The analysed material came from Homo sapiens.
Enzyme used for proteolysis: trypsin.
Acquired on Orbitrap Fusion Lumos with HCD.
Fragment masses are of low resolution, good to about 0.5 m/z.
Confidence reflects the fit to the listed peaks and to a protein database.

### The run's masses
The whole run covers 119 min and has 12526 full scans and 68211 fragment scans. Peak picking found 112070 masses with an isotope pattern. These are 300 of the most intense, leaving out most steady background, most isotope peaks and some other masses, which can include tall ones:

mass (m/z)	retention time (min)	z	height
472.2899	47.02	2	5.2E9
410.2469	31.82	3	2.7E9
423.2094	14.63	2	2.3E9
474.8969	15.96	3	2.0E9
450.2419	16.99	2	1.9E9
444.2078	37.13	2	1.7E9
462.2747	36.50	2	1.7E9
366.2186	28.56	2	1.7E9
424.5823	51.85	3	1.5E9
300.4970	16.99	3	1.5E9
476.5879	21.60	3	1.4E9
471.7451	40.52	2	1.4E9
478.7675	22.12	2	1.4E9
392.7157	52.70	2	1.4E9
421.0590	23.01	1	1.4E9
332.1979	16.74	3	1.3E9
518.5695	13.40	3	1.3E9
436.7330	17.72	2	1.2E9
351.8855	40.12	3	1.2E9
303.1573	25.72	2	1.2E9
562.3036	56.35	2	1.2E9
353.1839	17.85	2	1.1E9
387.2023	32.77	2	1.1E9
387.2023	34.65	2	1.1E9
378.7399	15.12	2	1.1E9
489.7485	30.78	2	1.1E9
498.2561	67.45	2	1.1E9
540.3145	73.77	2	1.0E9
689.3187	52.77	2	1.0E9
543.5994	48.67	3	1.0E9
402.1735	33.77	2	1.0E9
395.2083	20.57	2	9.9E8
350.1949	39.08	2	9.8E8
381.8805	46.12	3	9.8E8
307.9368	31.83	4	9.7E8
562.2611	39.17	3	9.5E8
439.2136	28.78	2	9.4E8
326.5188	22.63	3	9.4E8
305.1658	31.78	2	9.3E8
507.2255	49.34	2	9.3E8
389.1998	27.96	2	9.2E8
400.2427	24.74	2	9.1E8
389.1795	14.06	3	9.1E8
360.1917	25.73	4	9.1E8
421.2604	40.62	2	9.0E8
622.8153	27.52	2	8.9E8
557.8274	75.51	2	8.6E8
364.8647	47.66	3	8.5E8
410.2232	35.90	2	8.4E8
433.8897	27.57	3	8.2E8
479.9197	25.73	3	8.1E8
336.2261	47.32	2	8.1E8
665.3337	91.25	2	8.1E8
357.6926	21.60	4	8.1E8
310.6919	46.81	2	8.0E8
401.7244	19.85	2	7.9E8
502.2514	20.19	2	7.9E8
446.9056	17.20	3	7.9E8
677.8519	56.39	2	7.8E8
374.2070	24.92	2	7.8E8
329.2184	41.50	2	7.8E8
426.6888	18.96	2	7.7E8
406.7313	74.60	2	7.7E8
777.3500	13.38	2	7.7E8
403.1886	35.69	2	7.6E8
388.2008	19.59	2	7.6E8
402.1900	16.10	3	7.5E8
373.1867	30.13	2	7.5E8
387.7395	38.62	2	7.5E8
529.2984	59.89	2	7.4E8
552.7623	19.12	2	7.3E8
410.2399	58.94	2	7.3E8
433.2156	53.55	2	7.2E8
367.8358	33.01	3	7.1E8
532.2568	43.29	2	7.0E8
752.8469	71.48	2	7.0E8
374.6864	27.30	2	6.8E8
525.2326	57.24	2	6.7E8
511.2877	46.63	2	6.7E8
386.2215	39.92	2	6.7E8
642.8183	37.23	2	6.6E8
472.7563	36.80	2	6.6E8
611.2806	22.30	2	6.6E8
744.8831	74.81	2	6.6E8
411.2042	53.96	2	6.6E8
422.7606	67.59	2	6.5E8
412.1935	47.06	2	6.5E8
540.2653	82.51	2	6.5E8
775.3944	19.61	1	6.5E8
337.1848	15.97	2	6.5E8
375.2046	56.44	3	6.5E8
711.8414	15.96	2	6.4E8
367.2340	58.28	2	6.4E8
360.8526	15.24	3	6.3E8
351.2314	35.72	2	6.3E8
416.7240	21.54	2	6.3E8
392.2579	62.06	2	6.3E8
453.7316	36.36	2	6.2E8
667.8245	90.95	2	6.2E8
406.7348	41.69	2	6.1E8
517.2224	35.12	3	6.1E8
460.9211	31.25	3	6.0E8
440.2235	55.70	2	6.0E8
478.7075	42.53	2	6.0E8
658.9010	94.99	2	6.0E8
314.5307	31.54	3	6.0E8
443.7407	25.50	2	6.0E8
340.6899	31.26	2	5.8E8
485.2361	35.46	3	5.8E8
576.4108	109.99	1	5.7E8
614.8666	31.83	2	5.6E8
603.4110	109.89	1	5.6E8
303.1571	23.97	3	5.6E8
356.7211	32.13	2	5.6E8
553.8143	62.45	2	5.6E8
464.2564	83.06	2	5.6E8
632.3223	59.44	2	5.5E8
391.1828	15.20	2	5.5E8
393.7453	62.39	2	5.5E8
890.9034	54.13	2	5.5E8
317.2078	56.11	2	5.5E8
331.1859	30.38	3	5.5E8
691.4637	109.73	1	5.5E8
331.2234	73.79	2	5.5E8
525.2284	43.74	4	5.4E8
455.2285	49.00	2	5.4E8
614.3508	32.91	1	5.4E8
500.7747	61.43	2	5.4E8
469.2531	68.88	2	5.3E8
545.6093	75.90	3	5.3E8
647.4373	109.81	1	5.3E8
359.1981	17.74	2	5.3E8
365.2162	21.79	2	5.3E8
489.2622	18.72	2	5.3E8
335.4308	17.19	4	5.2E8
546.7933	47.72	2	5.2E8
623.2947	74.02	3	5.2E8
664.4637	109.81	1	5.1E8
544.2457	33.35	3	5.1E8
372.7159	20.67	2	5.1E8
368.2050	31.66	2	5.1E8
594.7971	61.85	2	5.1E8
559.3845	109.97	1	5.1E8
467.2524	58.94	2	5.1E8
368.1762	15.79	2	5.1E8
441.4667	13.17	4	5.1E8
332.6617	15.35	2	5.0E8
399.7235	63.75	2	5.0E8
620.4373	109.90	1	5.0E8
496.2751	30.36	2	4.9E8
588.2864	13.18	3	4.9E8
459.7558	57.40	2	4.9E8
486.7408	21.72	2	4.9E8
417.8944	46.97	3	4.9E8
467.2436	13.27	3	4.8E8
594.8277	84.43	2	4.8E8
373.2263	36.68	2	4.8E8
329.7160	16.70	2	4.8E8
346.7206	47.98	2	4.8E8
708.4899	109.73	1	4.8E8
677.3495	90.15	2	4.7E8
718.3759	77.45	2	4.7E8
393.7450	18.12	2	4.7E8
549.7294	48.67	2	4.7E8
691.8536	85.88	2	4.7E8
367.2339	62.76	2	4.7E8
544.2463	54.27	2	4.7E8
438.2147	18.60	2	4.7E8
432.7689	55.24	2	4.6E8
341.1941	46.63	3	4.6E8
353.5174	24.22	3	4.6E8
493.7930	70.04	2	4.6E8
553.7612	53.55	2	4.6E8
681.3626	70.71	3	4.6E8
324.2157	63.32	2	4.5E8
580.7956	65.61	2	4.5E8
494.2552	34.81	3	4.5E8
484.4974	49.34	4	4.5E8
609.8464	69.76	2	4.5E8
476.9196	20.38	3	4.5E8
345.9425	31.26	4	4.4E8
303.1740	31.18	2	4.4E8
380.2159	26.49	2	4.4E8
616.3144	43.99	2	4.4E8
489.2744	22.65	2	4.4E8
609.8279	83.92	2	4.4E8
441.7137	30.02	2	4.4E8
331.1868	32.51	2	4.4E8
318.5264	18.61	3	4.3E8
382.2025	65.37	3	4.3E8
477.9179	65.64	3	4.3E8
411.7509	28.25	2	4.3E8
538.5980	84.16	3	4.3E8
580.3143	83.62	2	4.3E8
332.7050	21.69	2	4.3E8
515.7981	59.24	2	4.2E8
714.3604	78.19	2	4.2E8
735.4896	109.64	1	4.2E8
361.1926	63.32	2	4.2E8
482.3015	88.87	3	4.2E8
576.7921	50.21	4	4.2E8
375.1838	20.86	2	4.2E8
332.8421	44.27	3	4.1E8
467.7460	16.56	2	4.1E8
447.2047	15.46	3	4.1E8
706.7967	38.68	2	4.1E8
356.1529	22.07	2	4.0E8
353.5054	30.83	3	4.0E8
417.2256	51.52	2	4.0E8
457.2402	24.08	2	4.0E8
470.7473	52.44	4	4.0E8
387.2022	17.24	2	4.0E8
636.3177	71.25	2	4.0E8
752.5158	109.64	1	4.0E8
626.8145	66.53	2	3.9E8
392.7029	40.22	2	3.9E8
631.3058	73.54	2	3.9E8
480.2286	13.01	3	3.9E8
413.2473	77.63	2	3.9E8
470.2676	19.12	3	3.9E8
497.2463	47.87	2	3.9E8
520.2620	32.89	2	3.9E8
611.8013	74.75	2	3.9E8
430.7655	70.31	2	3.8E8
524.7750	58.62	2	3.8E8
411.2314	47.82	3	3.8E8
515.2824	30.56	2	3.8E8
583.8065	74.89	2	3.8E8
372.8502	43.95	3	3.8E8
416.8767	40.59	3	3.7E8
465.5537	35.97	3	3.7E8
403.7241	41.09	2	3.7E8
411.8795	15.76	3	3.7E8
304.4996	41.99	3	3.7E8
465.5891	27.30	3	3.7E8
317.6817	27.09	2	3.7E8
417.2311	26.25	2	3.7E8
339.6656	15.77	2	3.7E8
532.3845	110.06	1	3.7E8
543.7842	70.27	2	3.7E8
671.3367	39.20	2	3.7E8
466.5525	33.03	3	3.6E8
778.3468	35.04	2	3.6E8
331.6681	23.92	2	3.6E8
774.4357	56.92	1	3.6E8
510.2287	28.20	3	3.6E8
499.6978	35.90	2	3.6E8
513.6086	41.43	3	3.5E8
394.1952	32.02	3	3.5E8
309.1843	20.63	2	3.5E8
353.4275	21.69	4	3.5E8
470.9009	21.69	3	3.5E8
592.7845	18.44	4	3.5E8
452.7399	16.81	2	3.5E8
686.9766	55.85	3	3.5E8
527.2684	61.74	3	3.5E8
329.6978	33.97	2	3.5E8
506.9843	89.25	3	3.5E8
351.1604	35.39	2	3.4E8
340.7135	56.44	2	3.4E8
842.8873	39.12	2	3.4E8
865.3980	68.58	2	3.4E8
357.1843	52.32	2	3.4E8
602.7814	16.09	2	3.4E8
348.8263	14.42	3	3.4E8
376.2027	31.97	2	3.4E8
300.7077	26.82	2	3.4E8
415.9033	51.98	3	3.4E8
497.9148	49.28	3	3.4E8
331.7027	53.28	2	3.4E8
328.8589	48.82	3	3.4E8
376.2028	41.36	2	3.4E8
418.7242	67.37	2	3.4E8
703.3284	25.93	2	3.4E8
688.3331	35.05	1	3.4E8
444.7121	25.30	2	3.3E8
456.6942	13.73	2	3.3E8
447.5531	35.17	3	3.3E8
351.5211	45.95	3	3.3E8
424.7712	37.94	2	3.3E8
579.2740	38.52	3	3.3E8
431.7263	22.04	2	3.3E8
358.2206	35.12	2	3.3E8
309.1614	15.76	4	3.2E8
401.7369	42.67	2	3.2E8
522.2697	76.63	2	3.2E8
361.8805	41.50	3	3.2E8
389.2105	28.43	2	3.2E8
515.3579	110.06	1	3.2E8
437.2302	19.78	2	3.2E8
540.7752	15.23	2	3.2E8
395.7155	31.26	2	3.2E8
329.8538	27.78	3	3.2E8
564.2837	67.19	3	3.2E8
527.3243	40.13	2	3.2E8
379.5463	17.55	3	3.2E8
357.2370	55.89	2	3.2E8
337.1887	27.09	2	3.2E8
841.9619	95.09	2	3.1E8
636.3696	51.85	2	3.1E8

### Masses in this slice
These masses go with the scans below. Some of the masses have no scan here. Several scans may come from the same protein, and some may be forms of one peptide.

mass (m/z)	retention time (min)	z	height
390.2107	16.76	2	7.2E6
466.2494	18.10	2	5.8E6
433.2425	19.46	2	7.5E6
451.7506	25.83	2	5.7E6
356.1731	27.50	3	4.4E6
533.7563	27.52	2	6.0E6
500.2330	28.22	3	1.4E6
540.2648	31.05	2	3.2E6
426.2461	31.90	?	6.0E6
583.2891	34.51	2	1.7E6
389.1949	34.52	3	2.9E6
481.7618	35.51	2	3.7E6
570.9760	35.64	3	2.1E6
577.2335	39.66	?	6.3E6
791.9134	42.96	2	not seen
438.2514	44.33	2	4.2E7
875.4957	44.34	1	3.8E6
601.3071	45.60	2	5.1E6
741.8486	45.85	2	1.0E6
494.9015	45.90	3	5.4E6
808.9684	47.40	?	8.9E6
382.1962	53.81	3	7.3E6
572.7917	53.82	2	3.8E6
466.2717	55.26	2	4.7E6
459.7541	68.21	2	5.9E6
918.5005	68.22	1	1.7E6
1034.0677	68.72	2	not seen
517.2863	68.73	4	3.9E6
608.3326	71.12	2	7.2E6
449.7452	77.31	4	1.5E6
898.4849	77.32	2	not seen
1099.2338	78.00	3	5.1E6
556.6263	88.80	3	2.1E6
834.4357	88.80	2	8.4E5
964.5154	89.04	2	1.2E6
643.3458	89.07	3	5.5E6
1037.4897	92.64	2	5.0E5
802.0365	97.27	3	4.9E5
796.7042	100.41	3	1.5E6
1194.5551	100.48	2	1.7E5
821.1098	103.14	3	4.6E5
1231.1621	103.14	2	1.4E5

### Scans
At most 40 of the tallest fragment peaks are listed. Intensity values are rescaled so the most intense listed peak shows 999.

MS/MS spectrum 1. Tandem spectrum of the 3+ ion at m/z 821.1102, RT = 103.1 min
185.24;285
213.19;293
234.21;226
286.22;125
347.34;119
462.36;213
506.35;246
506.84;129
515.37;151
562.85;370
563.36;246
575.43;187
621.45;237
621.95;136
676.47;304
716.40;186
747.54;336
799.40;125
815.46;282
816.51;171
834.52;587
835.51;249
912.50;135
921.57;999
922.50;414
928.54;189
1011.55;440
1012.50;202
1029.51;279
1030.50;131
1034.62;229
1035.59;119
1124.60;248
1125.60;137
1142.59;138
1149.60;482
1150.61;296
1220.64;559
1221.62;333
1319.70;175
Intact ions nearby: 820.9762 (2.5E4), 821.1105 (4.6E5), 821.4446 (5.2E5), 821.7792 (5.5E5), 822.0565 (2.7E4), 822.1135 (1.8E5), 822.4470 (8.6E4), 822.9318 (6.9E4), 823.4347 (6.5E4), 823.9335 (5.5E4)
Top candidate: VLMDEGAVLTLVADLSSATLDISK
Reliability: high
Assignments: y2 = 234.21; y3 = 347.34; y4 = 462.36; y5 = 575.43; y6 = 676.47; y7 = 747.54; y8 = 834.52; y9 = 921.57; y10 = 1034.62; y11 = 1149.60; y12 = 1220.64; y13 = 1319.70; b2 = 213.19; b7 = 716.40; b8 = 815.46; b9 = 928.54; b10 = 1029.51; b10^2+ = 515.37; b11 = 1142.59; b12^2+ = 621.45; b10-H2O = 1011.55; a2 = 185.24; y8 isotope = 835.51; y9 isotope = 922.50; b10-H2O isotope = 1012.50; b10 isotope = 1030.50; y10 isotope = 1035.59; y11 isotope = 1150.61; y12 isotope = 1221.62

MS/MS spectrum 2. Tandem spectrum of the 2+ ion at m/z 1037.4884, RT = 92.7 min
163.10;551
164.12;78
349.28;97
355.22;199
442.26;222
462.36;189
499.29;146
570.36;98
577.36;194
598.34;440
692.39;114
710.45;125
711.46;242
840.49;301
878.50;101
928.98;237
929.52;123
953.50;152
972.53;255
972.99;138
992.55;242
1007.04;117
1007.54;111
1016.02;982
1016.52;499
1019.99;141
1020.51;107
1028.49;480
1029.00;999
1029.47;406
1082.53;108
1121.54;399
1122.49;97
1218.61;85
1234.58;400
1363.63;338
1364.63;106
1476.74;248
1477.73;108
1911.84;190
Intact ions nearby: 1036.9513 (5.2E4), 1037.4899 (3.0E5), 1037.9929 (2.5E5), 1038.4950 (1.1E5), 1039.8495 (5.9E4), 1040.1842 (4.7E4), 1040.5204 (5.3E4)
Top candidate: (+43.01)-SSHSGVLEIENSVDDLSSR
Reliability: medium
Assignments: y3 = 349.28; y4 = 462.36; y5 = 577.36; y6 = 692.39; y8 = 878.50; y9 = 992.55; y10 = 1121.54; y11 = 1234.58; y12 = 1363.63; y13 = 1476.74; y17^2+ = 928.98; y18^2+ = 972.53; b3 = 355.22; b4 = 442.26; b5 = 499.29; b6 = 598.34; b7 = 711.46; b8 = 840.49; b9 = 953.50; b10 = 1082.53; a6 = 570.36; prec-H2O^2+ = 1028.49; y10 isotope = 1122.49; y12 isotope = 1364.63; y13 isotope = 1477.73

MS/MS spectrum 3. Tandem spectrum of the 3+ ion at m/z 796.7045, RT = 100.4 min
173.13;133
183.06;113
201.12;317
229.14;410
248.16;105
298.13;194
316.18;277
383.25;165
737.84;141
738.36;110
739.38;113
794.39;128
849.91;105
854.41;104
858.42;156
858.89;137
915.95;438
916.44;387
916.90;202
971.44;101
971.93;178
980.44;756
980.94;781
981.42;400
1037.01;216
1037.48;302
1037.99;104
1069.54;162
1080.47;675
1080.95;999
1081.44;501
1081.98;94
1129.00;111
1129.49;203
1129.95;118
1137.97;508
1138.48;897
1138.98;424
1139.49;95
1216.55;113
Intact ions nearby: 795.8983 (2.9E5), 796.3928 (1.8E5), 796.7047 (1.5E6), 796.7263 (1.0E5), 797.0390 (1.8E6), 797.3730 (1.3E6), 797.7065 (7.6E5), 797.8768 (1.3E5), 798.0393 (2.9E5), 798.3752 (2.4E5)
Top candidate: IDSLEDQIEEFSKDTMQMTK
Reliability: high
Assignments: y2 = 248.16; y6 = 739.38; y7 = 854.41; y9 = 1069.54; y10 = 1216.55; y12^2+ = 737.84; y13^2+ = 794.39; y14^2+ = 858.42; y15^2+ = 915.95; y16^2+ = 980.44; y17^2+ = 1037.01; y18^2+ = 1080.95; y19^2+ = 1138.48; b2 = 229.14; b3 = 316.18; y16-H2O^2+ = 971.44; y19-H2O^2+ = 1129.00; b3-H2O = 298.13; a2 = 201.12

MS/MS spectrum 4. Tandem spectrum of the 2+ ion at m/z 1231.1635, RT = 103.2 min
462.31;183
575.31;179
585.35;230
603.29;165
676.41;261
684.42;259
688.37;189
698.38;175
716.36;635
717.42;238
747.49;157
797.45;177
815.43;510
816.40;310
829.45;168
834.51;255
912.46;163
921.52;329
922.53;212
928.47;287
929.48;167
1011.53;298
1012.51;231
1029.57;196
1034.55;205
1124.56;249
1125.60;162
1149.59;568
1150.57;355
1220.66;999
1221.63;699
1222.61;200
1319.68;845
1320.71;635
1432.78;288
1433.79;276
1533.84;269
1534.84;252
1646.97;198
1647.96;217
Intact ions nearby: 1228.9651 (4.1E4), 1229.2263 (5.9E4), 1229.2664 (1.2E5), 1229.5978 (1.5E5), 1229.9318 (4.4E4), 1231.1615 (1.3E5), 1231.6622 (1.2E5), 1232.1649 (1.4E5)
The same neutral mass as scan 1, in a different charge state and at about the same time. The peaks in common include that scan's y6, y7, y8, y9, y10, y11, y12 and y13.
Top candidate: VLMDEGAVLTLVADLSSATLDISK
Reliability: high
Assignments: y4 = 462.31; y5 = 575.31; y6 = 676.41; y7 = 747.49; y8 = 834.51; y9 = 921.52; y10 = 1034.55; y11 = 1149.59; y12 = 1220.66; y13 = 1319.68; y14 = 1432.78; y15 = 1533.84; y16 = 1646.97; b7 = 716.36; b8 = 815.43; b9 = 928.47; b10 = 1029.57; b7-H2O = 698.38; b8-H2O = 797.45; b10-H2O = 1011.53; b11-H2O = 1124.56; a7 = 688.37; b7 isotope = 717.42; b8 isotope = 816.40; y9 isotope = 922.53; b9 isotope = 929.48; b10-H2O isotope = 1012.51; b11-H2O isotope = 1125.60; y11 isotope = 1150.57; y12 isotope = 1221.63; y13 isotope = 1320.71; y14 isotope = 1433.79; y15 isotope = 1534.84; y16 isotope = 1647.96

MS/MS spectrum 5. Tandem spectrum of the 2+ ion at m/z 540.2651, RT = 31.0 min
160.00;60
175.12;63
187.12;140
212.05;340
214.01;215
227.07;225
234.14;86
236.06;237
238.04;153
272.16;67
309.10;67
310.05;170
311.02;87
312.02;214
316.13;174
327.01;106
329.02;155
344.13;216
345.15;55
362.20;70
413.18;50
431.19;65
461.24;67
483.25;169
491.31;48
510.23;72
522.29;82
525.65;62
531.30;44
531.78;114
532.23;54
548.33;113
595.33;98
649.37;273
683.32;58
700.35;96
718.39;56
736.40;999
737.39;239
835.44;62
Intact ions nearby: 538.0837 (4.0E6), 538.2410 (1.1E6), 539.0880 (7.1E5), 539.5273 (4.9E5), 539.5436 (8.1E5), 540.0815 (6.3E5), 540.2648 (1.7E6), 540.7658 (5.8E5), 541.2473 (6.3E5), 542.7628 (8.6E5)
Top candidate: (+42.01)-SDVSTSVQSK
Reliability: high
Assignments: y2 = 234.14; y3 = 362.20; y4 = 461.24; y5 = 548.33; y6 = 649.37; y7 = 736.40; y8 = 835.44; b3 = 344.13; b4 = 431.19; b5 = 532.23; b2-H2O = 227.07; b4-H2O = 413.18; b7-H2O = 700.35; a3 = 316.13; y7 isotope = 737.39

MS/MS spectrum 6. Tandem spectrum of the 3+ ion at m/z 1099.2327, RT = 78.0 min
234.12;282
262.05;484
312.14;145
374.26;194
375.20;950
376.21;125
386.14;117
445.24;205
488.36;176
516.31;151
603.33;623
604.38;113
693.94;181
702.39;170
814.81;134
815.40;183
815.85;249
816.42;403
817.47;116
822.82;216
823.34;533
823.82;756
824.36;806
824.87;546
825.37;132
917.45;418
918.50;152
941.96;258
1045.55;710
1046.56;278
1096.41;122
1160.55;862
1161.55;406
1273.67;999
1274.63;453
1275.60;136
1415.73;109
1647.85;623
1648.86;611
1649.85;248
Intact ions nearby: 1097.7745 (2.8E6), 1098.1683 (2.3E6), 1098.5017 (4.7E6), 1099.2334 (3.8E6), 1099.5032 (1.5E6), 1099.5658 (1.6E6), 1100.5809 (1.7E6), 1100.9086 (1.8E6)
Top candidate: unknown

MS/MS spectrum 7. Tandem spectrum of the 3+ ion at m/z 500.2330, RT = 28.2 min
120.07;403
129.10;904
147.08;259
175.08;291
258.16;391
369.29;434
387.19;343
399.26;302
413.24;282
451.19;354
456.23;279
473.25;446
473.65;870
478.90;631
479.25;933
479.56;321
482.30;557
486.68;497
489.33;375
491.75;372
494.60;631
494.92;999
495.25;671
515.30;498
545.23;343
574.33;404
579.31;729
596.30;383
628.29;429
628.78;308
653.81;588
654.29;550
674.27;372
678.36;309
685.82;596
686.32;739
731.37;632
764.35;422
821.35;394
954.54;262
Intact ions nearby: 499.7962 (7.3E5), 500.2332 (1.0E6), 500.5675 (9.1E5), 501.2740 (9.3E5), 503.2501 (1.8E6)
Top candidate: KDGEDEFVKEM(+15.99)R
Reliability: high
Assignments: y1 = 175.08; y3 = 451.19; y4 = 579.31; y5 = 678.36; y7 = 954.54; y10^2+ = 628.29; y11^2+ = 685.82; b5 = 545.23; b6 = 674.27; b7 = 821.35; y6^2+ or b4-NH3 = 413.24; prec-H2O^3+ = 494.60; immonium F = 120.07

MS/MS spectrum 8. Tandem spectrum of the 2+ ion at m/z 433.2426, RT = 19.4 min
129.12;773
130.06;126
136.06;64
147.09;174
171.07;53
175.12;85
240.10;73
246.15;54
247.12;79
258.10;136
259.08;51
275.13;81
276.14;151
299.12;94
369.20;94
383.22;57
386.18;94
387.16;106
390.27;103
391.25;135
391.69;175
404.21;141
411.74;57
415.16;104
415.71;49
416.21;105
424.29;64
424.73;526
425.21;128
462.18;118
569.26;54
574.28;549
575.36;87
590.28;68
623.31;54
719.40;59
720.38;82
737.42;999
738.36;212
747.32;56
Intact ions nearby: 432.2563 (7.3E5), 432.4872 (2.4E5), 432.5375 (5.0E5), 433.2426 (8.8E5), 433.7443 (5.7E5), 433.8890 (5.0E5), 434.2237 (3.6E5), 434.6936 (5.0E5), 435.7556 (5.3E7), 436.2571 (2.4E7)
Top candidate: KYGIQEK
Reliability: high
Assignments: y1 = 147.09; y2 = 276.14; y3 = 404.21; y5 = 574.28; y6 = 737.42; y6^2+ = 369.20; b4 = 462.18; b5 = 590.28; y1-H2O = 129.12; y2-H2O = 258.10; y3-H2O = 386.18; y3-NH3 = 387.16; y6-NH3 = 720.38; b2-NH3 = 275.13; prec-H2O^2+ = 424.29; immonium Y = 136.06; y5 isotope = 575.36; y6 isotope = 738.36

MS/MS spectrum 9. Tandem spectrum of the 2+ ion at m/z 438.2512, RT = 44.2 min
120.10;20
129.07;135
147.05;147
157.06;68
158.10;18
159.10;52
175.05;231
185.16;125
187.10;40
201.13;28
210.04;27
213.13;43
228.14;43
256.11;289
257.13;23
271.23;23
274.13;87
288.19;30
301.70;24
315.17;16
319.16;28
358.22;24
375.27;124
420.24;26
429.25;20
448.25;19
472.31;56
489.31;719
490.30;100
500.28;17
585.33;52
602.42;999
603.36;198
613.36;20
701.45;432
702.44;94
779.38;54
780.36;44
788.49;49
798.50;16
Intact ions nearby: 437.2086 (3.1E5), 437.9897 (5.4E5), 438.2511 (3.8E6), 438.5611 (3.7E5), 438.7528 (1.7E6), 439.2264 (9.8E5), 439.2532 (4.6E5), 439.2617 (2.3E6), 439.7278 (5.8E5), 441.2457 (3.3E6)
Top candidate: SSVINSIR
Reliability: high
Assignments: y2 = 288.19; y3 = 375.27; y4 = 489.31; y5 = 602.42; y5^2+ = 301.70; y6 = 701.45; y7 = 788.49; b3 = 274.13; y2-NH3 = 271.23; y3-NH3 = 358.22; y4-NH3 = 472.31; y5-NH3 = 585.33; b2-H2O = 157.06; b3-H2O = 256.11; a2 = 147.05; b2 or y1 = 175.05; y4 isotope = 490.30; y5 isotope = 603.36; y6 isotope = 702.44

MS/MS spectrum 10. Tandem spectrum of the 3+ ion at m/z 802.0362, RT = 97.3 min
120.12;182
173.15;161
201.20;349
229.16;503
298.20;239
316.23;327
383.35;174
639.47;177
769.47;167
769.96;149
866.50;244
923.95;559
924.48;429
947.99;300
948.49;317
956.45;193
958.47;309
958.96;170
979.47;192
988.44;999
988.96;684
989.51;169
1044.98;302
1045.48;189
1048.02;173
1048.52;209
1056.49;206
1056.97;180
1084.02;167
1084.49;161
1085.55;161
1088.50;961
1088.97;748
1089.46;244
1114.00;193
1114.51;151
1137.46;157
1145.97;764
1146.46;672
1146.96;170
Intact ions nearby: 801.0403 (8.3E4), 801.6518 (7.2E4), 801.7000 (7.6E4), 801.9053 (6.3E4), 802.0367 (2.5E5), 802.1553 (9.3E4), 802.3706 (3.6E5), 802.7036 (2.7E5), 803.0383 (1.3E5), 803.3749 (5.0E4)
Compared with scan 3, the neutral mass is about 16.00 Da heavier. Recurring here: scan 3's b2 and b3. Moved by the same mass, divided by the ion's charge: that scan's y14^2+ to 866.50, y15^2+ to 923.95, y16^2+ to 988.44, y17^2+ to 1044.98, y18^2+ to 1088.50.
Top candidate: IDSLEDQIEEFSKDTM(+15.99)QMTK
Reliability: low
Next best: IDSLEDQIEEFSKDTMQM(+15.99)TK [very low]
Assignments (first sequence): y14^2+ = 866.50; y15^2+ = 923.95; y16^2+ = 988.44; y17^2+ = 1044.98; y18^2+ = 1088.50; y19^2+ = 1145.97; b2 = 229.16; b3 = 316.23; y16-H2O^2+ = 979.47; b3-H2O = 298.20; a2 = 201.20; y19-NH3^2+ or y19-H2O^2+ = 1137.46; immonium F = 120.12

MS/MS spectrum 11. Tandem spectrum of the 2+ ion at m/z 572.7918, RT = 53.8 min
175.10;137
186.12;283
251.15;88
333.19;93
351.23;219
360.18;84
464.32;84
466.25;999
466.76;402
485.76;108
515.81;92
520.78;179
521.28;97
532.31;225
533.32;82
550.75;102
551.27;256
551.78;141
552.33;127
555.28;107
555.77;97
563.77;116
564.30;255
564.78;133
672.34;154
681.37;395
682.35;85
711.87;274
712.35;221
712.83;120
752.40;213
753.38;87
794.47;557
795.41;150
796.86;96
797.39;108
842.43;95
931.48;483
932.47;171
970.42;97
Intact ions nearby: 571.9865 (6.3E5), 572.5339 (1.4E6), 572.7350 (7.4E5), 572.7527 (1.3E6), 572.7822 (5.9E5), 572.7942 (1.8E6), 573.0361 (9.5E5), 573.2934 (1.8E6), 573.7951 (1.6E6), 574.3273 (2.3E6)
Top candidate: NVHLEFTER
Reliability: high
Assignments: y1 = 175.10; y4 = 552.33; y5 = 681.37; y6 = 794.47; y7 = 931.48; y7^2+ = 466.25; y8^2+ = 515.81; b3 = 351.23; b4 = 464.32; b8 = 970.42; b8^2+ = 485.76; b3-H2O = 333.19; a2 = 186.12; prec-H2O^2+ = 563.77; y5 isotope = 682.35; y6 isotope = 795.41; y7 isotope = 932.47

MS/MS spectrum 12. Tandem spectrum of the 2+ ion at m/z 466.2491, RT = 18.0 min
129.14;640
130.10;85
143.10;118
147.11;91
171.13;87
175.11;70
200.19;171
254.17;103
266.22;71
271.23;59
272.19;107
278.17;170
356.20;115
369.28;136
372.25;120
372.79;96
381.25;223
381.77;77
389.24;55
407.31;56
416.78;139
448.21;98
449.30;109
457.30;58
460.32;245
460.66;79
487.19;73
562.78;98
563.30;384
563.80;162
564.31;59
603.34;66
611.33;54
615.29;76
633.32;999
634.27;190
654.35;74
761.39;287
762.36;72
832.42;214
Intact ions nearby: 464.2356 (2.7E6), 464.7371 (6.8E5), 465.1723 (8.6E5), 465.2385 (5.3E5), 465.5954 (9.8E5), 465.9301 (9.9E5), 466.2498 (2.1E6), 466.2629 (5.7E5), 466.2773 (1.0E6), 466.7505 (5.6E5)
Top candidate: VAKPEEMK
Reliability: high
Assignments: y1 = 147.11; y2 = 278.17; y3 = 407.31; y5 = 633.32; y6 = 761.39; y6^2+ = 381.25; y7 = 832.42; y7^2+ = 416.78; b2 = 171.13; b6 = 654.35; y1-H2O = 129.14; y3-H2O = 389.24; y5-H2O = 615.29; y6-H2O^2+ = 372.25; a2 = 143.10; a3 = 271.23; prec-H2O^2+ = 457.30; y5 isotope = 634.27; y6 isotope = 762.36

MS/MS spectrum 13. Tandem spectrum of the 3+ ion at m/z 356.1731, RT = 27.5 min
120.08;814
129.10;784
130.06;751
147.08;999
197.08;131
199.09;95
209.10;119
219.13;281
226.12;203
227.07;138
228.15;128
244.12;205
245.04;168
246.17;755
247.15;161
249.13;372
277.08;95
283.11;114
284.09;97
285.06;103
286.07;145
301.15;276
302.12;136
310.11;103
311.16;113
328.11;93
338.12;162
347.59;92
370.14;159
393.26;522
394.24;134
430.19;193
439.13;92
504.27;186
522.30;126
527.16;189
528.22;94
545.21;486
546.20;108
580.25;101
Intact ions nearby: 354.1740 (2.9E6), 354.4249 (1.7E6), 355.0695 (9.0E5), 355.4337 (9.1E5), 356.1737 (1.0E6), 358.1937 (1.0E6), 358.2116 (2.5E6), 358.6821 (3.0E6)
Against scan 7, the neutral mass is about 432.18 Da lighter. Shared peaks include that scan's b5. Moved by the same mass: that scan's y4 to 147.08 (y1 here), y5 to 246.17 (y2 here), y7 to 522.30 (y4 here).
Top candidate: KDGEDEFVK
Reliability: high
Assignments: y1 = 147.08; y2 = 246.17; y3 = 393.26; y3^2+ = 197.08; y4 = 522.30; b2 = 244.12; b3 = 301.15; b4 = 430.19; b5 = 545.21; b6^2+ = 338.12; y1-H2O = 129.10; b2-H2O = 226.12; b3-H2O = 283.11; b5-H2O = 527.16; immonium F = 120.08; y3 isotope = 394.24; b5 isotope = 546.20

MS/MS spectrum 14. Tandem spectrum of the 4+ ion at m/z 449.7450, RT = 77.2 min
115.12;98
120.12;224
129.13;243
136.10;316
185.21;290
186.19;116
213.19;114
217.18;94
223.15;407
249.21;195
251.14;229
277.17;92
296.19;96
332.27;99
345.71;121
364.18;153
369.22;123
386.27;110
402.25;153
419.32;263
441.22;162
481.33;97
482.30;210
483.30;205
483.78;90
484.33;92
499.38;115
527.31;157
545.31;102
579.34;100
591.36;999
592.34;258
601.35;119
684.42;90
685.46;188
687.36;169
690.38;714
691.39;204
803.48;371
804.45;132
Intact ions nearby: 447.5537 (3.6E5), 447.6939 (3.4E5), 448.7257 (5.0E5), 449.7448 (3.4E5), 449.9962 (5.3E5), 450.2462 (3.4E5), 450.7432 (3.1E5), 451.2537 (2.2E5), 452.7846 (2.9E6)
Top candidate: QKEIPFSYLVGDSGKK
Reliability: high
Assignments: y3 = 332.27; y4 = 419.32; y6 = 591.36; y6^2+ = 296.19; y7 = 690.38; y8 = 803.48; y9^2+ = 483.78; y10^2+ = 527.31; b3 = 386.27; b4 = 499.38; b3-NH3 = 369.22; b4-H2O = 481.33; b4-NH3 = 482.30; b5-NH3 = 579.34; y1-H2O or b2^2+ = 129.13; y8^2+ or y4-NH3 = 402.25; immonium F = 120.12; immonium Y = 136.10; y6 isotope = 592.34; y7 isotope = 691.39; y8 isotope = 804.45

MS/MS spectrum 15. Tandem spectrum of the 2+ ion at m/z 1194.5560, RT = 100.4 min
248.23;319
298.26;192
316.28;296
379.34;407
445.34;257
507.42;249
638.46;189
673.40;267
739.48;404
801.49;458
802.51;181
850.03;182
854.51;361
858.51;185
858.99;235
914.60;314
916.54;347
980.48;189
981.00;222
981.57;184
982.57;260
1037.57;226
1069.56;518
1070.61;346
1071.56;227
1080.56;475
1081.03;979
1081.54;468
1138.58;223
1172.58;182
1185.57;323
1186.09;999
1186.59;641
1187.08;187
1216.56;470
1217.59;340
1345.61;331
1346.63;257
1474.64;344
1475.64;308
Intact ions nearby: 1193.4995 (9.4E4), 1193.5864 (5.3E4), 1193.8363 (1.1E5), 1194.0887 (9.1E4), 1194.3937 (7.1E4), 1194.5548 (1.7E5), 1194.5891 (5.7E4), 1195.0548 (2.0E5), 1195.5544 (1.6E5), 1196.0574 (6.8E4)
The same neutral mass as scan 3, at another charge and at about the same time. Recurring here: scan 3's y2, y6, y7, y9, y10, y14^2+, y16^2+ and y18^2+.
Top candidate: IDSLEDQIEEFSKDTMQMTK
Reliability: high
Assignments: y2 = 248.23; y3 = 379.34; y4 = 507.42; y5 = 638.46; y6 = 739.48; y7 = 854.51; y8 = 982.57; y9 = 1069.56; y10 = 1216.56; y11 = 1345.61; y12 = 1474.64; y14^2+ = 858.51; y16^2+ = 980.48; y18^2+ = 1080.56; b3 = 316.28; b6 = 673.40; b7 = 801.49; b8 = 914.60; b10 = 1172.58; b3-H2O = 298.26; prec-H2O^2+ = 1185.57; b7 isotope = 802.51; y9 isotope = 1070.61; y10 isotope = 1217.59; y11 isotope = 1346.63; y12 isotope = 1475.64

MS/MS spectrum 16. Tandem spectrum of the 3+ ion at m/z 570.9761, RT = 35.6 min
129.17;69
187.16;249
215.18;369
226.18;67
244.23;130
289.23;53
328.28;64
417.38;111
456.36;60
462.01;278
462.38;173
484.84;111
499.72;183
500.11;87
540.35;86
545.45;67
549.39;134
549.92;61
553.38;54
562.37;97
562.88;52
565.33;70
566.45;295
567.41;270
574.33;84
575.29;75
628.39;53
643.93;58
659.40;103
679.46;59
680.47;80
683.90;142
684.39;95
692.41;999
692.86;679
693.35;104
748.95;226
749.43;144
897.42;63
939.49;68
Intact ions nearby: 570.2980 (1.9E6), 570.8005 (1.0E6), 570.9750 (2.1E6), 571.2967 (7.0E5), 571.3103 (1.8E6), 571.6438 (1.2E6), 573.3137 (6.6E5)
Top candidate: DVLPQKEEINQGGRK
Reliability: high
Assignments: y4 = 417.38; y5 = 545.45; y6 = 659.40; y11^2+ = 643.93; y12^2+ = 692.41; y13^2+ = 748.95; y13^3+ = 499.72; b2 = 215.18; b3 = 328.28; b5 = 553.38; b8 = 939.49; y1-H2O = 129.17; a2 = 187.16; prec-H2O^3+ = 565.33

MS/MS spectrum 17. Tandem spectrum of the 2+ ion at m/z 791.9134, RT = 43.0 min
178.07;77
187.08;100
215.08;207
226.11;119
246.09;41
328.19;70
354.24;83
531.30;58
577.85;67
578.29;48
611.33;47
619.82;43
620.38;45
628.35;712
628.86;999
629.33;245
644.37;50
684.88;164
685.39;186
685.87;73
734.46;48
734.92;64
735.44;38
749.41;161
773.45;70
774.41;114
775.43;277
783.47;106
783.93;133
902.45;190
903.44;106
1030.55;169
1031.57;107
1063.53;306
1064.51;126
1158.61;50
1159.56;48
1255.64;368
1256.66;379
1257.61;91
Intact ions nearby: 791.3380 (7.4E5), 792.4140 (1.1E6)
Compared with scan 16, the neutral mass is about 128.09 Da lighter. Shared peaks include scan 16's b2 and b3. Moved by the same mass, divided by the ion's charge: scan 16's y6 to 531.30 (y5 here), y12^2+ to 628.35 (y11^2+ here), y13^2+ to 684.88 (y12^2+ here).
Top candidate: DVLPQKEEINQGGR
Reliability: high
Assignments: y5 = 531.30; y6 = 644.37; y7 = 773.45; y8 = 902.45; y9 = 1030.55; y10 = 1158.61; y11 = 1255.64; y11^2+ = 628.35; y12^2+ = 684.88; y13^2+ = 734.46; b2 = 215.08; b3 = 328.19; a2 = 187.08; y8 isotope = 903.44; y9 isotope = 1031.57

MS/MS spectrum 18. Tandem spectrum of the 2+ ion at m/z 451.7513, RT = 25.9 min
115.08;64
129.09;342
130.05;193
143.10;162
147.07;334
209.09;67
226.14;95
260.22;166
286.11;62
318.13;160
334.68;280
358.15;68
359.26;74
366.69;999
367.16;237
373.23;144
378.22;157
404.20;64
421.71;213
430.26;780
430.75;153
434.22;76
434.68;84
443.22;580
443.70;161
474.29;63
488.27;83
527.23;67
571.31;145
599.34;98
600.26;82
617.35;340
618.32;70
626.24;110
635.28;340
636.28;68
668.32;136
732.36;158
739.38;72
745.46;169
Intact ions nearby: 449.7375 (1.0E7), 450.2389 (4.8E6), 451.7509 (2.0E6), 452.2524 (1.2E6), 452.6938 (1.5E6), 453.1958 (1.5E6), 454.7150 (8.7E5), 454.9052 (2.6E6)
Top candidate: (+43.01)-NKEEVLK
Reliability: fairly high
Assignments: y1 = 147.07; y2 = 260.22; y3 = 359.26; y4 = 488.27; y5 = 617.35; y6 = 745.46; y6^2+ = 373.23; b2 = 286.11; y1-H2O = 129.09; y5-H2O = 599.34; b4-NH3 = 527.23; b5-NH3 = 626.24; b6-NH3 = 739.38; prec-H2O^2+ = 443.22; y5 isotope = 618.32

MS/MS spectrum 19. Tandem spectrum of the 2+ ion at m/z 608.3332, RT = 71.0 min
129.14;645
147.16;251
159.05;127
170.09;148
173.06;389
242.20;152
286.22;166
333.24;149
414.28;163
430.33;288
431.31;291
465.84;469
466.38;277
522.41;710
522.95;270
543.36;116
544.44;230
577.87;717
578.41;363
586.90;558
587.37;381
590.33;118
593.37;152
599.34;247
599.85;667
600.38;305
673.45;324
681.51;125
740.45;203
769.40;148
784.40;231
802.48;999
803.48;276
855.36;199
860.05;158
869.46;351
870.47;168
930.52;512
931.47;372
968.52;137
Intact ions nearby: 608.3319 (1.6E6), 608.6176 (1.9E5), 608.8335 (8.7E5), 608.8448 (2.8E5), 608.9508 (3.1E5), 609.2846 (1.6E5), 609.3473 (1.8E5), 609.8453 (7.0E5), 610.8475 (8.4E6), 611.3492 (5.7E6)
Top candidate: (+43.01)-EIKEEIGNLK
Reliability: fairly high
Assignments: y1 = 147.16; y4 = 431.31; y5 = 544.44; y6 = 673.45; y7 = 802.48; y8 = 930.52; y8^2+ = 465.84; y9^2+ = 522.41; b1 = 173.06; b2 = 286.22; b3 = 414.28; b4 = 543.36; y1-H2O = 129.14; y2-H2O = 242.20; y7-H2O = 784.40; prec-H2O^2+ = 599.34; y7 isotope = 803.48; y8 isotope = 931.47

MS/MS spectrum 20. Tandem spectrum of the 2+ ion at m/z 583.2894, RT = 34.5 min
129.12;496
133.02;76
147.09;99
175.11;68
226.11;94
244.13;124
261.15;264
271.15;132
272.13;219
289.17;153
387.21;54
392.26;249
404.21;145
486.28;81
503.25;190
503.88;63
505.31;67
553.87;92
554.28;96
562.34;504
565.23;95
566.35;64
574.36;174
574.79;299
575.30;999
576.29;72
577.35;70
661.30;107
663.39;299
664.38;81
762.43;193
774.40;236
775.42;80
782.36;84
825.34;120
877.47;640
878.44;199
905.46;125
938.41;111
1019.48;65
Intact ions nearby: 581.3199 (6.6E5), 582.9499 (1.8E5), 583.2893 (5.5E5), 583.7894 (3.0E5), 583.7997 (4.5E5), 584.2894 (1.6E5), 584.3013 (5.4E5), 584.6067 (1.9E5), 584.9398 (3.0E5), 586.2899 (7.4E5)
Top candidate: C(+57.02)KDVSAIMNK
Reliability: high
Assignments: y1 = 147.09; y3 = 392.26; y4 = 505.31; y6 = 663.39; y7 = 762.43; y8 = 877.47; b2 = 289.17; b3 = 404.21; b4 = 503.25; b6 = 661.30; b7 = 774.40; b8 = 905.46; b9 = 1019.48; y1-H2O = 129.12; y2-NH3 = 244.13; b2-H2O = 271.15; b2-NH3 = 272.13; b3-NH3 = 387.21; b4-NH3 = 486.28; a1 = 133.02; a5 = 562.34; y2 or a2 = 261.15; prec-H2O^2+ = 574.36; y6 isotope = 664.38; b7 isotope = 775.42; y8 isotope = 878.44

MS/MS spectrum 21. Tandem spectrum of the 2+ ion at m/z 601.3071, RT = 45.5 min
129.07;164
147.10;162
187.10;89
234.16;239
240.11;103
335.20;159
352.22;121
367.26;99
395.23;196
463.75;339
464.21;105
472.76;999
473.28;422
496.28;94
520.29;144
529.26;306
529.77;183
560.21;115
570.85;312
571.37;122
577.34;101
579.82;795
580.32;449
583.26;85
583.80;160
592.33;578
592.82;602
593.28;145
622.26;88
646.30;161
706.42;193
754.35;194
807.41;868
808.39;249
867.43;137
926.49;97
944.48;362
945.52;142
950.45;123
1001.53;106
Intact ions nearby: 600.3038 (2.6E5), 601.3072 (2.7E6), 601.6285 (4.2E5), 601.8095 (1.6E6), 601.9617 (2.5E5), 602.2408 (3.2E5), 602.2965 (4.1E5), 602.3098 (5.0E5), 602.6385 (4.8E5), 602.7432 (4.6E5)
Top candidate: (+43.01)-TLHTEELTSK
Reliability: medium
Assignments: y1 = 147.10; y2 = 234.16; y3 = 335.20; y5 = 577.34; y6 = 706.42; y7 = 807.41; y8 = 944.48; y8^2+ = 472.76; y9^2+ = 529.26; b3 = 395.23; b4 = 496.28; b6 = 754.35; b7 = 867.43; y1-H2O = 129.07; y8-H2O = 926.49; b2-H2O = 240.11; b8-H2O = 950.45; a3 = 367.26; prec-H2O^2+ = 592.33; y7 isotope = 808.39; y8 isotope = 945.52

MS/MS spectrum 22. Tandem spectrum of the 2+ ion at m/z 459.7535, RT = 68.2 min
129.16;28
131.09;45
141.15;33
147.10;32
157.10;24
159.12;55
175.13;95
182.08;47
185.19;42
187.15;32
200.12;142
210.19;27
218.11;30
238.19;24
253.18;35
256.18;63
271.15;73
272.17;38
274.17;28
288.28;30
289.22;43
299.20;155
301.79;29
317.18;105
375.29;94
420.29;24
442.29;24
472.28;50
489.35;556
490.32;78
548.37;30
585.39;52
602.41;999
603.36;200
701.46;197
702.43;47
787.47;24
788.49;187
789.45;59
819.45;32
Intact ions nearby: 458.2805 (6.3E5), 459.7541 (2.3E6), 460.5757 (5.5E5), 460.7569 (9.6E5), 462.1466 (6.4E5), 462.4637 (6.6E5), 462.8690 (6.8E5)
Compared with scan 9, the neutral mass is about 43.00 Da heavier. The peaks in common include scan 9's y2, y3, y4, y5, y5^2+, y6 and y7. Moved by the same mass: scan 9's b3 to 317.18.
Top candidate: (+43.01)-SSVINSIR
Reliability: fairly high
Assignments: y1 = 175.13; y2 = 288.28; y3 = 375.29; y4 = 489.35; y5 = 602.41; y5^2+ = 301.79; y6 = 701.46; y7 = 788.49; b1 = 131.09; b2 = 218.11; b3 = 317.18; y1-H2O = 157.10; y2-NH3 = 271.15; y4-NH3 = 472.28; y5-NH3 = 585.39; b2-H2O = 200.12; b3-H2O = 299.20; a3 = 289.22; y4 isotope = 490.32; y5 isotope = 603.36; y6 isotope = 702.43; y7 isotope = 789.45

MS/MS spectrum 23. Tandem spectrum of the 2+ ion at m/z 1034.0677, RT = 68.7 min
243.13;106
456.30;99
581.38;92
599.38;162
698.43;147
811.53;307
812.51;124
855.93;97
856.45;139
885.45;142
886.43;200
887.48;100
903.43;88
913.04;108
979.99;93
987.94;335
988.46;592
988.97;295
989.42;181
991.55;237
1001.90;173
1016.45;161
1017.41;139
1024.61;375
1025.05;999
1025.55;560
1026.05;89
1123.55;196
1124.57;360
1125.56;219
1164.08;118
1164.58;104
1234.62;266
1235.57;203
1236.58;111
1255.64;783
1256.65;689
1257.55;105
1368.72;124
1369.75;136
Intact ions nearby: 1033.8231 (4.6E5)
Top candidate: ELLKDVLPQKEEINQGGR isolated at M+1
Reliability: fairly high
Assignments: y11 = 1255.64; y12 = 1368.72; y15^2+ = 856.45; b2 = 243.13; b5 = 599.38; b6 = 698.43; b7 = 811.53; b10 = 1164.58; y8-NH3 = 885.45; b5-H2O = 581.38; a4 = 456.30; prec-H2O^2+ = 1025.05; prec-NH3^2+ = 1025.55; b7 isotope = 812.51; y11 isotope = 1256.65

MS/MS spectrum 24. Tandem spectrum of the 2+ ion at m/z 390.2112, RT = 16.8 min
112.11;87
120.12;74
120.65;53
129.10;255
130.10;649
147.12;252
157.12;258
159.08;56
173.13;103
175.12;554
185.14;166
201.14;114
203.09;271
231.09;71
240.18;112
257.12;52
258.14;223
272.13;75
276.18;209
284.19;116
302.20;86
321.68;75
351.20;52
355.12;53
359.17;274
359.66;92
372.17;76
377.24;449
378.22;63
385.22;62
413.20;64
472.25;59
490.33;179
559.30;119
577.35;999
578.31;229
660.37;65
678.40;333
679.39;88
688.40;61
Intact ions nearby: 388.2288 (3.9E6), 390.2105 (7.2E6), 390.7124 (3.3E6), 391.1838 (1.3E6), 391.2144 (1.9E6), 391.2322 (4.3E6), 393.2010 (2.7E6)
Top candidate: TTSLTEK
Reliability: high
Assignments: y1 = 147.12; y2 = 276.18; y3 = 377.24; y4 = 490.33; y5 = 577.35; y6 = 678.40; b2 = 203.09; y1-H2O = 129.10; y1-NH3 = 130.10; y2-H2O = 258.14; y3-H2O = 359.17; y4-H2O = 472.25; y5-H2O = 559.30; y6-H2O = 660.37; b2-H2O = 185.14; b3-H2O = 272.13; b4-H2O = 385.22; a2 = 175.12; y3 isotope = 378.22; y5 isotope = 578.31; y6 isotope = 679.39

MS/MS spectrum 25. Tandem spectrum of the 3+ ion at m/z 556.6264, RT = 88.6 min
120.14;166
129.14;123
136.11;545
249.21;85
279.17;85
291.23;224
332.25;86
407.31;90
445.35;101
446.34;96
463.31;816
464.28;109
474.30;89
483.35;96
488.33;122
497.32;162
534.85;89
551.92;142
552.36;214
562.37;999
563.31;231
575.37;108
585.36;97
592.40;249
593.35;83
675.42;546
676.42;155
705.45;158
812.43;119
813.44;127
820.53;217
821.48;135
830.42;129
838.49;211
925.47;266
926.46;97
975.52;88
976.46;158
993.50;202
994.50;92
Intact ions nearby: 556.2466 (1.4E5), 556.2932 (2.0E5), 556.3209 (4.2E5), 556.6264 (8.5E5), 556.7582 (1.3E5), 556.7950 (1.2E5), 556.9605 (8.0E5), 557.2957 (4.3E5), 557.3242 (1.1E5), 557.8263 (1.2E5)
Relative to scan 14, this peptide measures about 128.09 Da lighter. Shifted by that mass: that scan's y4 to 291.23 (y3 here), y6 to 463.31 (y5 here), y7 to 562.37 (y6 here), y8 to 675.42 (y7 here).
Top candidate: QKEIPFSYLVGDSGK
Reliability: high
Assignments: y3 = 291.23; y5 = 463.31; y6 = 562.37; y7 = 675.42; y8 = 838.49; y9 = 925.47; y11^2+ = 585.36; b7 = 830.42; b8 = 993.50; b8^2+ = 497.32; b7-H2O = 812.43; b7-NH3 = 813.44; b8-H2O = 975.52; b8-H2O^2+ = 488.33; y1-H2O or b2^2+ = 129.14; immonium F = 120.14; immonium Y = 136.11; y5 isotope = 464.28; y6 isotope = 563.31; y7 isotope = 676.42; y9 isotope = 926.46; b8 isotope = 994.50

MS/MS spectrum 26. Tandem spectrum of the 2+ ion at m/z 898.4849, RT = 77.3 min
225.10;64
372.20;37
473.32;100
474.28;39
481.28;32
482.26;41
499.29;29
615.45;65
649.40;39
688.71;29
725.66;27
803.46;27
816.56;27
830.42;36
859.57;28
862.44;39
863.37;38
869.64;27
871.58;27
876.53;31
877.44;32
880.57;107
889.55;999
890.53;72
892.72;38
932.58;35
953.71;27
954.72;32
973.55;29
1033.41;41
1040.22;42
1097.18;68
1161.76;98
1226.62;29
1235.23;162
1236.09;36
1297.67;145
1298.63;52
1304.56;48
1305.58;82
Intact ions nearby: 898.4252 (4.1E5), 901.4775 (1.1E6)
Relative to scan 25, the neutral mass is about 128.10 Da heavier. The peaks in common include that scan's b7. Moved by the same mass, divided by the ion's charge: that scan's y7 to 803.46 (y8 here), y11^2+ to 649.40 (y12^2+ here).
Top candidate: QKEIPFSYLVGDSGKK
Reliability: low
Assignments: y8 = 803.46; y12 = 1297.67; y12^2+ = 649.40; b4 = 499.29; b7 = 830.42; b4-H2O = 481.28; b4-NH3 = 482.26; prec-H2O^2+ = 889.55; y12 isotope = 1298.63

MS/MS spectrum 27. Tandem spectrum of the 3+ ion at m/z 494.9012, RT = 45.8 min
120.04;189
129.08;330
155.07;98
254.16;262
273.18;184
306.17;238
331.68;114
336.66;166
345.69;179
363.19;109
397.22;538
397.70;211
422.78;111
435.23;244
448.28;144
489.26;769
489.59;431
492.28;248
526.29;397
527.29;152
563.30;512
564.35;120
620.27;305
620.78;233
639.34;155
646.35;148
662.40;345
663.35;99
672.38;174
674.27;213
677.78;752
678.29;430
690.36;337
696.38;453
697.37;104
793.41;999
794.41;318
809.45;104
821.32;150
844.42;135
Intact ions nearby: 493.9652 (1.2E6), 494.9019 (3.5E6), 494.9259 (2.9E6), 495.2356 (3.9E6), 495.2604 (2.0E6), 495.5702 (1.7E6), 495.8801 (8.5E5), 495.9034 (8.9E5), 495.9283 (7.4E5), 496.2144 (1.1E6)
Compared with scan 7, the neutral mass is about 16.00 Da lighter. The peaks in common include that scan's b6 and b7. Moved by the same mass, divided by the ion's charge: scan 7's y3 to 435.23, y4 to 563.30, y5 to 662.40, y10^2+ to 620.27, y11^2+ to 677.78.
Top candidate: KDGEDEFVKEMR
Reliability: high
Assignments: y2 = 306.17; y3 = 435.23; y4 = 563.30; y5 = 662.40; y5^2+ = 331.68; y6 = 809.45; y10^2+ = 620.27; y11^2+ = 677.78; b6 = 674.27; b7 = 821.32; a3 or b5^2+ = 273.18; prec-H2O^3+ = 489.26; immonium F = 120.04; y4 isotope = 564.35; y5 isotope = 663.35

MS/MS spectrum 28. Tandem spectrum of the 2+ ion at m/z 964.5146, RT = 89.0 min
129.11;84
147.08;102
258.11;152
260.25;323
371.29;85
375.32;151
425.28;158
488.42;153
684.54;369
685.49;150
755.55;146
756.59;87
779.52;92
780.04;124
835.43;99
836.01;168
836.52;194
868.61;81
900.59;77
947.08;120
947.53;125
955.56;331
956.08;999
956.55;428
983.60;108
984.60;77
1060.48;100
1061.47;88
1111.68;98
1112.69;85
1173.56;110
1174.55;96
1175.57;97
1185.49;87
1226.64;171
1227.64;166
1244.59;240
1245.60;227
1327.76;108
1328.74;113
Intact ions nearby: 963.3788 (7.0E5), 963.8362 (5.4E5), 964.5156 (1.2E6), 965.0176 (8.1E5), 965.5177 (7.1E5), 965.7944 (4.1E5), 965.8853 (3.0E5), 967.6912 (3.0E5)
Top candidate: EQLTETDKDIAPVLDLK
Reliability: high
Assignments: y1 = 147.08; y2 = 260.25; y3 = 375.32; y4 = 488.42; y6 = 684.54; y7 = 755.55; y8 = 868.61; y9 = 983.60; y10 = 1111.68; y12 = 1327.76; y14^2+ = 779.52; y15^2+ = 836.01; b2 = 258.11; b3 = 371.29; b9 = 1060.48; b10 = 1173.56; b11 = 1244.59; y1-H2O = 129.11; y11 or b11-H2O = 1226.64; prec-H2O^2+ = 955.56; y6 isotope = 685.49; y7 isotope = 756.59; y9 isotope = 984.60; y10 isotope = 1112.69; b10 isotope = 1174.55; b11 isotope = 1245.60; y12 isotope = 1328.74

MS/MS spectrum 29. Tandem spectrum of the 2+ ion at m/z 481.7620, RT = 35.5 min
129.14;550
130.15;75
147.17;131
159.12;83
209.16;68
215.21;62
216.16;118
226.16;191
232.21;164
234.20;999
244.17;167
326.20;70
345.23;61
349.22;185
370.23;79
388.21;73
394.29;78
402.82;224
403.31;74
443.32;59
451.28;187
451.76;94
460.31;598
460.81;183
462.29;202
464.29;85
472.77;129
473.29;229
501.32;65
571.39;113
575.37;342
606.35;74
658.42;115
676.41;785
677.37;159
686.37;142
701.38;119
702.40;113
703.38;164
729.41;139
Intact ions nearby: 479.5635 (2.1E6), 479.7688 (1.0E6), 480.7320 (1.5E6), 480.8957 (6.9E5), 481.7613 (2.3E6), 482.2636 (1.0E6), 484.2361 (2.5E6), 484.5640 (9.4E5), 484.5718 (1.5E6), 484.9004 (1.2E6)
Top candidate: (+43.01)-DKTLIDSK
Reliability: fairly high
Assignments: y1 = 147.17; y2 = 234.20; y3 = 349.22; y4 = 462.29; y5 = 575.37; y6 = 676.41; y7^2+ = 402.82; b1 = 159.12; b3 = 388.21; b4 = 501.32; b6 = 729.41; y1-H2O = 129.14; y2-H2O = 216.16; y6-H2O = 658.42; b3-H2O = 370.23; a6 = 701.38; prec-H2O^2+ = 472.77; y6 isotope = 677.37

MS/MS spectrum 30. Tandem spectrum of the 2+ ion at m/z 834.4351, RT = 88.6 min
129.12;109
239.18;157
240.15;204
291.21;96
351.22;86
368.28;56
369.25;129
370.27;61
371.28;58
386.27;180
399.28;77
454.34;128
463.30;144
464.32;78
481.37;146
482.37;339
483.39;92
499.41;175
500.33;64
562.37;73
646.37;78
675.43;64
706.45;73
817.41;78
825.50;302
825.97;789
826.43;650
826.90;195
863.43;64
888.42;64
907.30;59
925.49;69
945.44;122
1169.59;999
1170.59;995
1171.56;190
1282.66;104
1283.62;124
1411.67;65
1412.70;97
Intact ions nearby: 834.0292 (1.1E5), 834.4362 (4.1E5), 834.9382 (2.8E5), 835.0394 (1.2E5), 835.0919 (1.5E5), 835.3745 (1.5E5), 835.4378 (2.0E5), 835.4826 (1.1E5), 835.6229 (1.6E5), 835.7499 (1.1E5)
The same neutral mass as scan 25, at another charge and at about the same time. Recurring here: scan 25's y3, y5, y6, y7 and y9.
Top candidate: QKEIPFSYLVGDSGK
Reliability: high
Assignments: y3 = 291.21; y5 = 463.30; y6 = 562.37; y7 = 675.43; y9 = 925.49; y11 = 1169.59; y12 = 1282.66; y13 = 1411.67; y13^2+ = 706.45; b3 = 386.27; b4 = 499.41; y1-H2O = 129.12; y9-H2O^2+ = 454.34; b2-H2O = 239.18; b2-NH3 = 240.15; b3-H2O = 368.28; b3-NH3 = 369.25; b4-H2O = 481.37; b4-NH3 = 482.37; prec-H2O^2+ = 825.50; b4-NH3 isotope = 483.39; b4 isotope = 500.33

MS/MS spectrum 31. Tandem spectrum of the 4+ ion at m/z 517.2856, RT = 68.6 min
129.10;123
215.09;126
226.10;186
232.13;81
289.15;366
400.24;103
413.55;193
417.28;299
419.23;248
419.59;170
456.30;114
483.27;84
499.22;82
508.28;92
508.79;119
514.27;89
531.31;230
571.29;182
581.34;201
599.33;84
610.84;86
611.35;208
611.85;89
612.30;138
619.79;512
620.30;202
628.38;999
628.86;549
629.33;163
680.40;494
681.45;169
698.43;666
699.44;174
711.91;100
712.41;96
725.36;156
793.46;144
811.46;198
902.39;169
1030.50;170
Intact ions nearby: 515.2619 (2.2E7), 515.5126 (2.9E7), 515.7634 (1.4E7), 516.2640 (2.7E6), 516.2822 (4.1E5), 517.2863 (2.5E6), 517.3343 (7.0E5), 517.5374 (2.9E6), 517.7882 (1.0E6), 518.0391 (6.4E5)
Compared with scan 17, this peptide measures about 483.30 Da heavier. Shared peaks include scan 17's y5, y8, y9 and y11^2+. Shifted by that mass: scan 17's b2 to 698.43 (b6 here), b3 to 811.46 (b7 here).
Top candidate: ELLKDVLPQKEEINQGGR
Reliability: high
Assignments: y2 = 232.13; y3 = 289.15; y4 = 417.28; y5 = 531.31; y8 = 902.39; y9 = 1030.50; y11^2+ = 628.38; y11^3+ = 419.23; b5 = 599.33; b6 = 698.43; b7 = 811.46; b12^2+ = 711.91; y4-NH3 = 400.24; y5-NH3 = 514.27; y13-H2O^2+ = 725.36; b5-H2O = 581.34; b6-H2O = 680.40; b7-H2O = 793.46; a4 = 456.30; a2 or y2-NH3 = 215.09; y11-H2O^2+ or y11-NH3^2+ = 619.79; b6-H2O isotope = 681.45; b6 isotope = 699.44

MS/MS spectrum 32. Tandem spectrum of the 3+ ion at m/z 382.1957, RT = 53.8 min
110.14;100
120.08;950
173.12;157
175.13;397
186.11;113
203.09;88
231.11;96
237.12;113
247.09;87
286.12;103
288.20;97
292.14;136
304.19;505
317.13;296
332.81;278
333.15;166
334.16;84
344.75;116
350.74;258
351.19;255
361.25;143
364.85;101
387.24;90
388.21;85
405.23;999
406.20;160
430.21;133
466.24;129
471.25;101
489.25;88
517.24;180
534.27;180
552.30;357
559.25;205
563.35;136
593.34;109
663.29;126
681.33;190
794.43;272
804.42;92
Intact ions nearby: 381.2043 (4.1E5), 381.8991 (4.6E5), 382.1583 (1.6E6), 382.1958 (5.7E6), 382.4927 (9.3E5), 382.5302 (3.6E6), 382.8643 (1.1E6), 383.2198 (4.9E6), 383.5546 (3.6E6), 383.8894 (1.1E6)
Same neutral mass as scan 11, in a different charge state and at about the same time. Recurring here: scan 11's b3, y1, y4, y5, y6 and y7^2+.
Top candidate: NVHLEFTER
Reliability: high
Assignments: y1 = 175.13; y2 = 304.19; y3 = 405.23; y3^2+ = 203.09; y4 = 552.30; y5 = 681.33; y6 = 794.43; y7^2+ = 466.24; b3 = 351.19; b5 = 593.34; y2-H2O = 286.12; y3-H2O = 387.24; y4-H2O = 534.27; y5-H2O = 663.29; b3-H2O = 333.15; b5-H2O^2+ = 288.20; a2 = 186.11; immonium H = 110.14; immonium F = 120.08; y3 isotope = 406.20

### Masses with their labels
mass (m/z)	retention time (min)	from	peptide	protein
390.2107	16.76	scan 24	TTSLTEK	L1TD1
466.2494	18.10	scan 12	VAKPEEMK	L1TD1
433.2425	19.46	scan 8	KYGIQEK	L1TD1
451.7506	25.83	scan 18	(+43.01)-NKEEVLK	L1TD1
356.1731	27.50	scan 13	KDGEDEFVK	L1TD1
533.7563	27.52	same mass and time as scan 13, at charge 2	KDGEDEFVK	L1TD1
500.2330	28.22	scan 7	KDGEDEFVKEM(+15.99)R	L1TD1
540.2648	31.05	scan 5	(+42.01)-SDVSTSVQSK	L1TD1
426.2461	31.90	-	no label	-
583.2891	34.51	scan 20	C(+57.02)KDVSAIMNK	L1TD1
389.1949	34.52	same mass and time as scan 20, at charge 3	C(+57.02)KDVSAIMNK	L1TD1
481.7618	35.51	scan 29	(+43.01)-DKTLIDSK	L1TD1
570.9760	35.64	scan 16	DVLPQKEEINQGGRK	L1TD1
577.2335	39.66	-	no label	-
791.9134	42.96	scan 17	DVLPQKEEINQGGR	L1TD1
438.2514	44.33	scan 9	SSVINSIR	L1TD1
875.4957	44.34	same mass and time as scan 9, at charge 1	SSVINSIR	L1TD1
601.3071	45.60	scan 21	(+43.01)-TLHTEELTSK (uncertain)	L1TD1, if the peptide is right
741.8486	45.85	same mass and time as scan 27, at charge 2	KDGEDEFVKEMR	L1TD1
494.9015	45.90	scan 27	KDGEDEFVKEMR	L1TD1
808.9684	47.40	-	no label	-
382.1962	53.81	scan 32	NVHLEFTER	L1TD1
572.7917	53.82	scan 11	NVHLEFTER	L1TD1
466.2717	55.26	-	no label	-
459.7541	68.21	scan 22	(+43.01)-SSVINSIR	L1TD1
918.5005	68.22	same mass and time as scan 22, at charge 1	(+43.01)-SSVINSIR	L1TD1
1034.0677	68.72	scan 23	ELLKDVLPQKEEINQGGR isolated at M+1	L1TD1
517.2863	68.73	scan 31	ELLKDVLPQKEEINQGGR	L1TD1
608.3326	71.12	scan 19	(+43.01)-EIKEEIGNLK	L1TD1
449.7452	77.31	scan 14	QKEIPFSYLVGDSGKK	L1TD1
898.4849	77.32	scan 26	QKEIPFSYLVGDSGKK (uncertain)	L1TD1, if the peptide is right
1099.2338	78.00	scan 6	no label	-
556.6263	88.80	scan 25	QKEIPFSYLVGDSGK	L1TD1
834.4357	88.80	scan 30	QKEIPFSYLVGDSGK	L1TD1
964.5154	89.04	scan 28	EQLTETDKDIAPVLDLK	L1TD1
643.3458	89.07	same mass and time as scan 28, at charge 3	EQLTETDKDIAPVLDLK	L1TD1
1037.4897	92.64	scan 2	(+43.01)-SSHSGVLEIENSVDDLSSR (uncertain)	L1TD1, if the peptide is right
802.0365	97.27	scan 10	IDSLEDQIEEFSKDTM(+15.99)QMTK (site uncertain)	L1TD1
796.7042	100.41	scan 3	IDSLEDQIEEFSKDTMQMTK	L1TD1
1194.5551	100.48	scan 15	IDSLEDQIEEFSKDTMQMTK	L1TD1
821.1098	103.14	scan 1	VLMDEGAVLTLVADLSSATLDISK	L1TD1
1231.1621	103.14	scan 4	VLMDEGAVLTLVADLSSATLDISK	L1TD1

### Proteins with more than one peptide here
- Scans 1, 3, 4, 5, 7, 8, 9, 10, 11, 12, 13, 14, 15, 16, 17, 18, 19, 20, 22, 23, 24, 25, 27, 28, 29, 30, 31 and 32: 20 peptides of LINE-1 type transposase domain-containing protein 1 (L1TD1, Q5T7N2). These scans cover residues 2-11, 28-54, 189-197, 201-212, 222-228, 235-258, 311-335, 337-344, 365-372, 494-500, 506-521, 619-636 and 663-682 of its 865 residues. Scans 2, 21 and 26 may belong here too.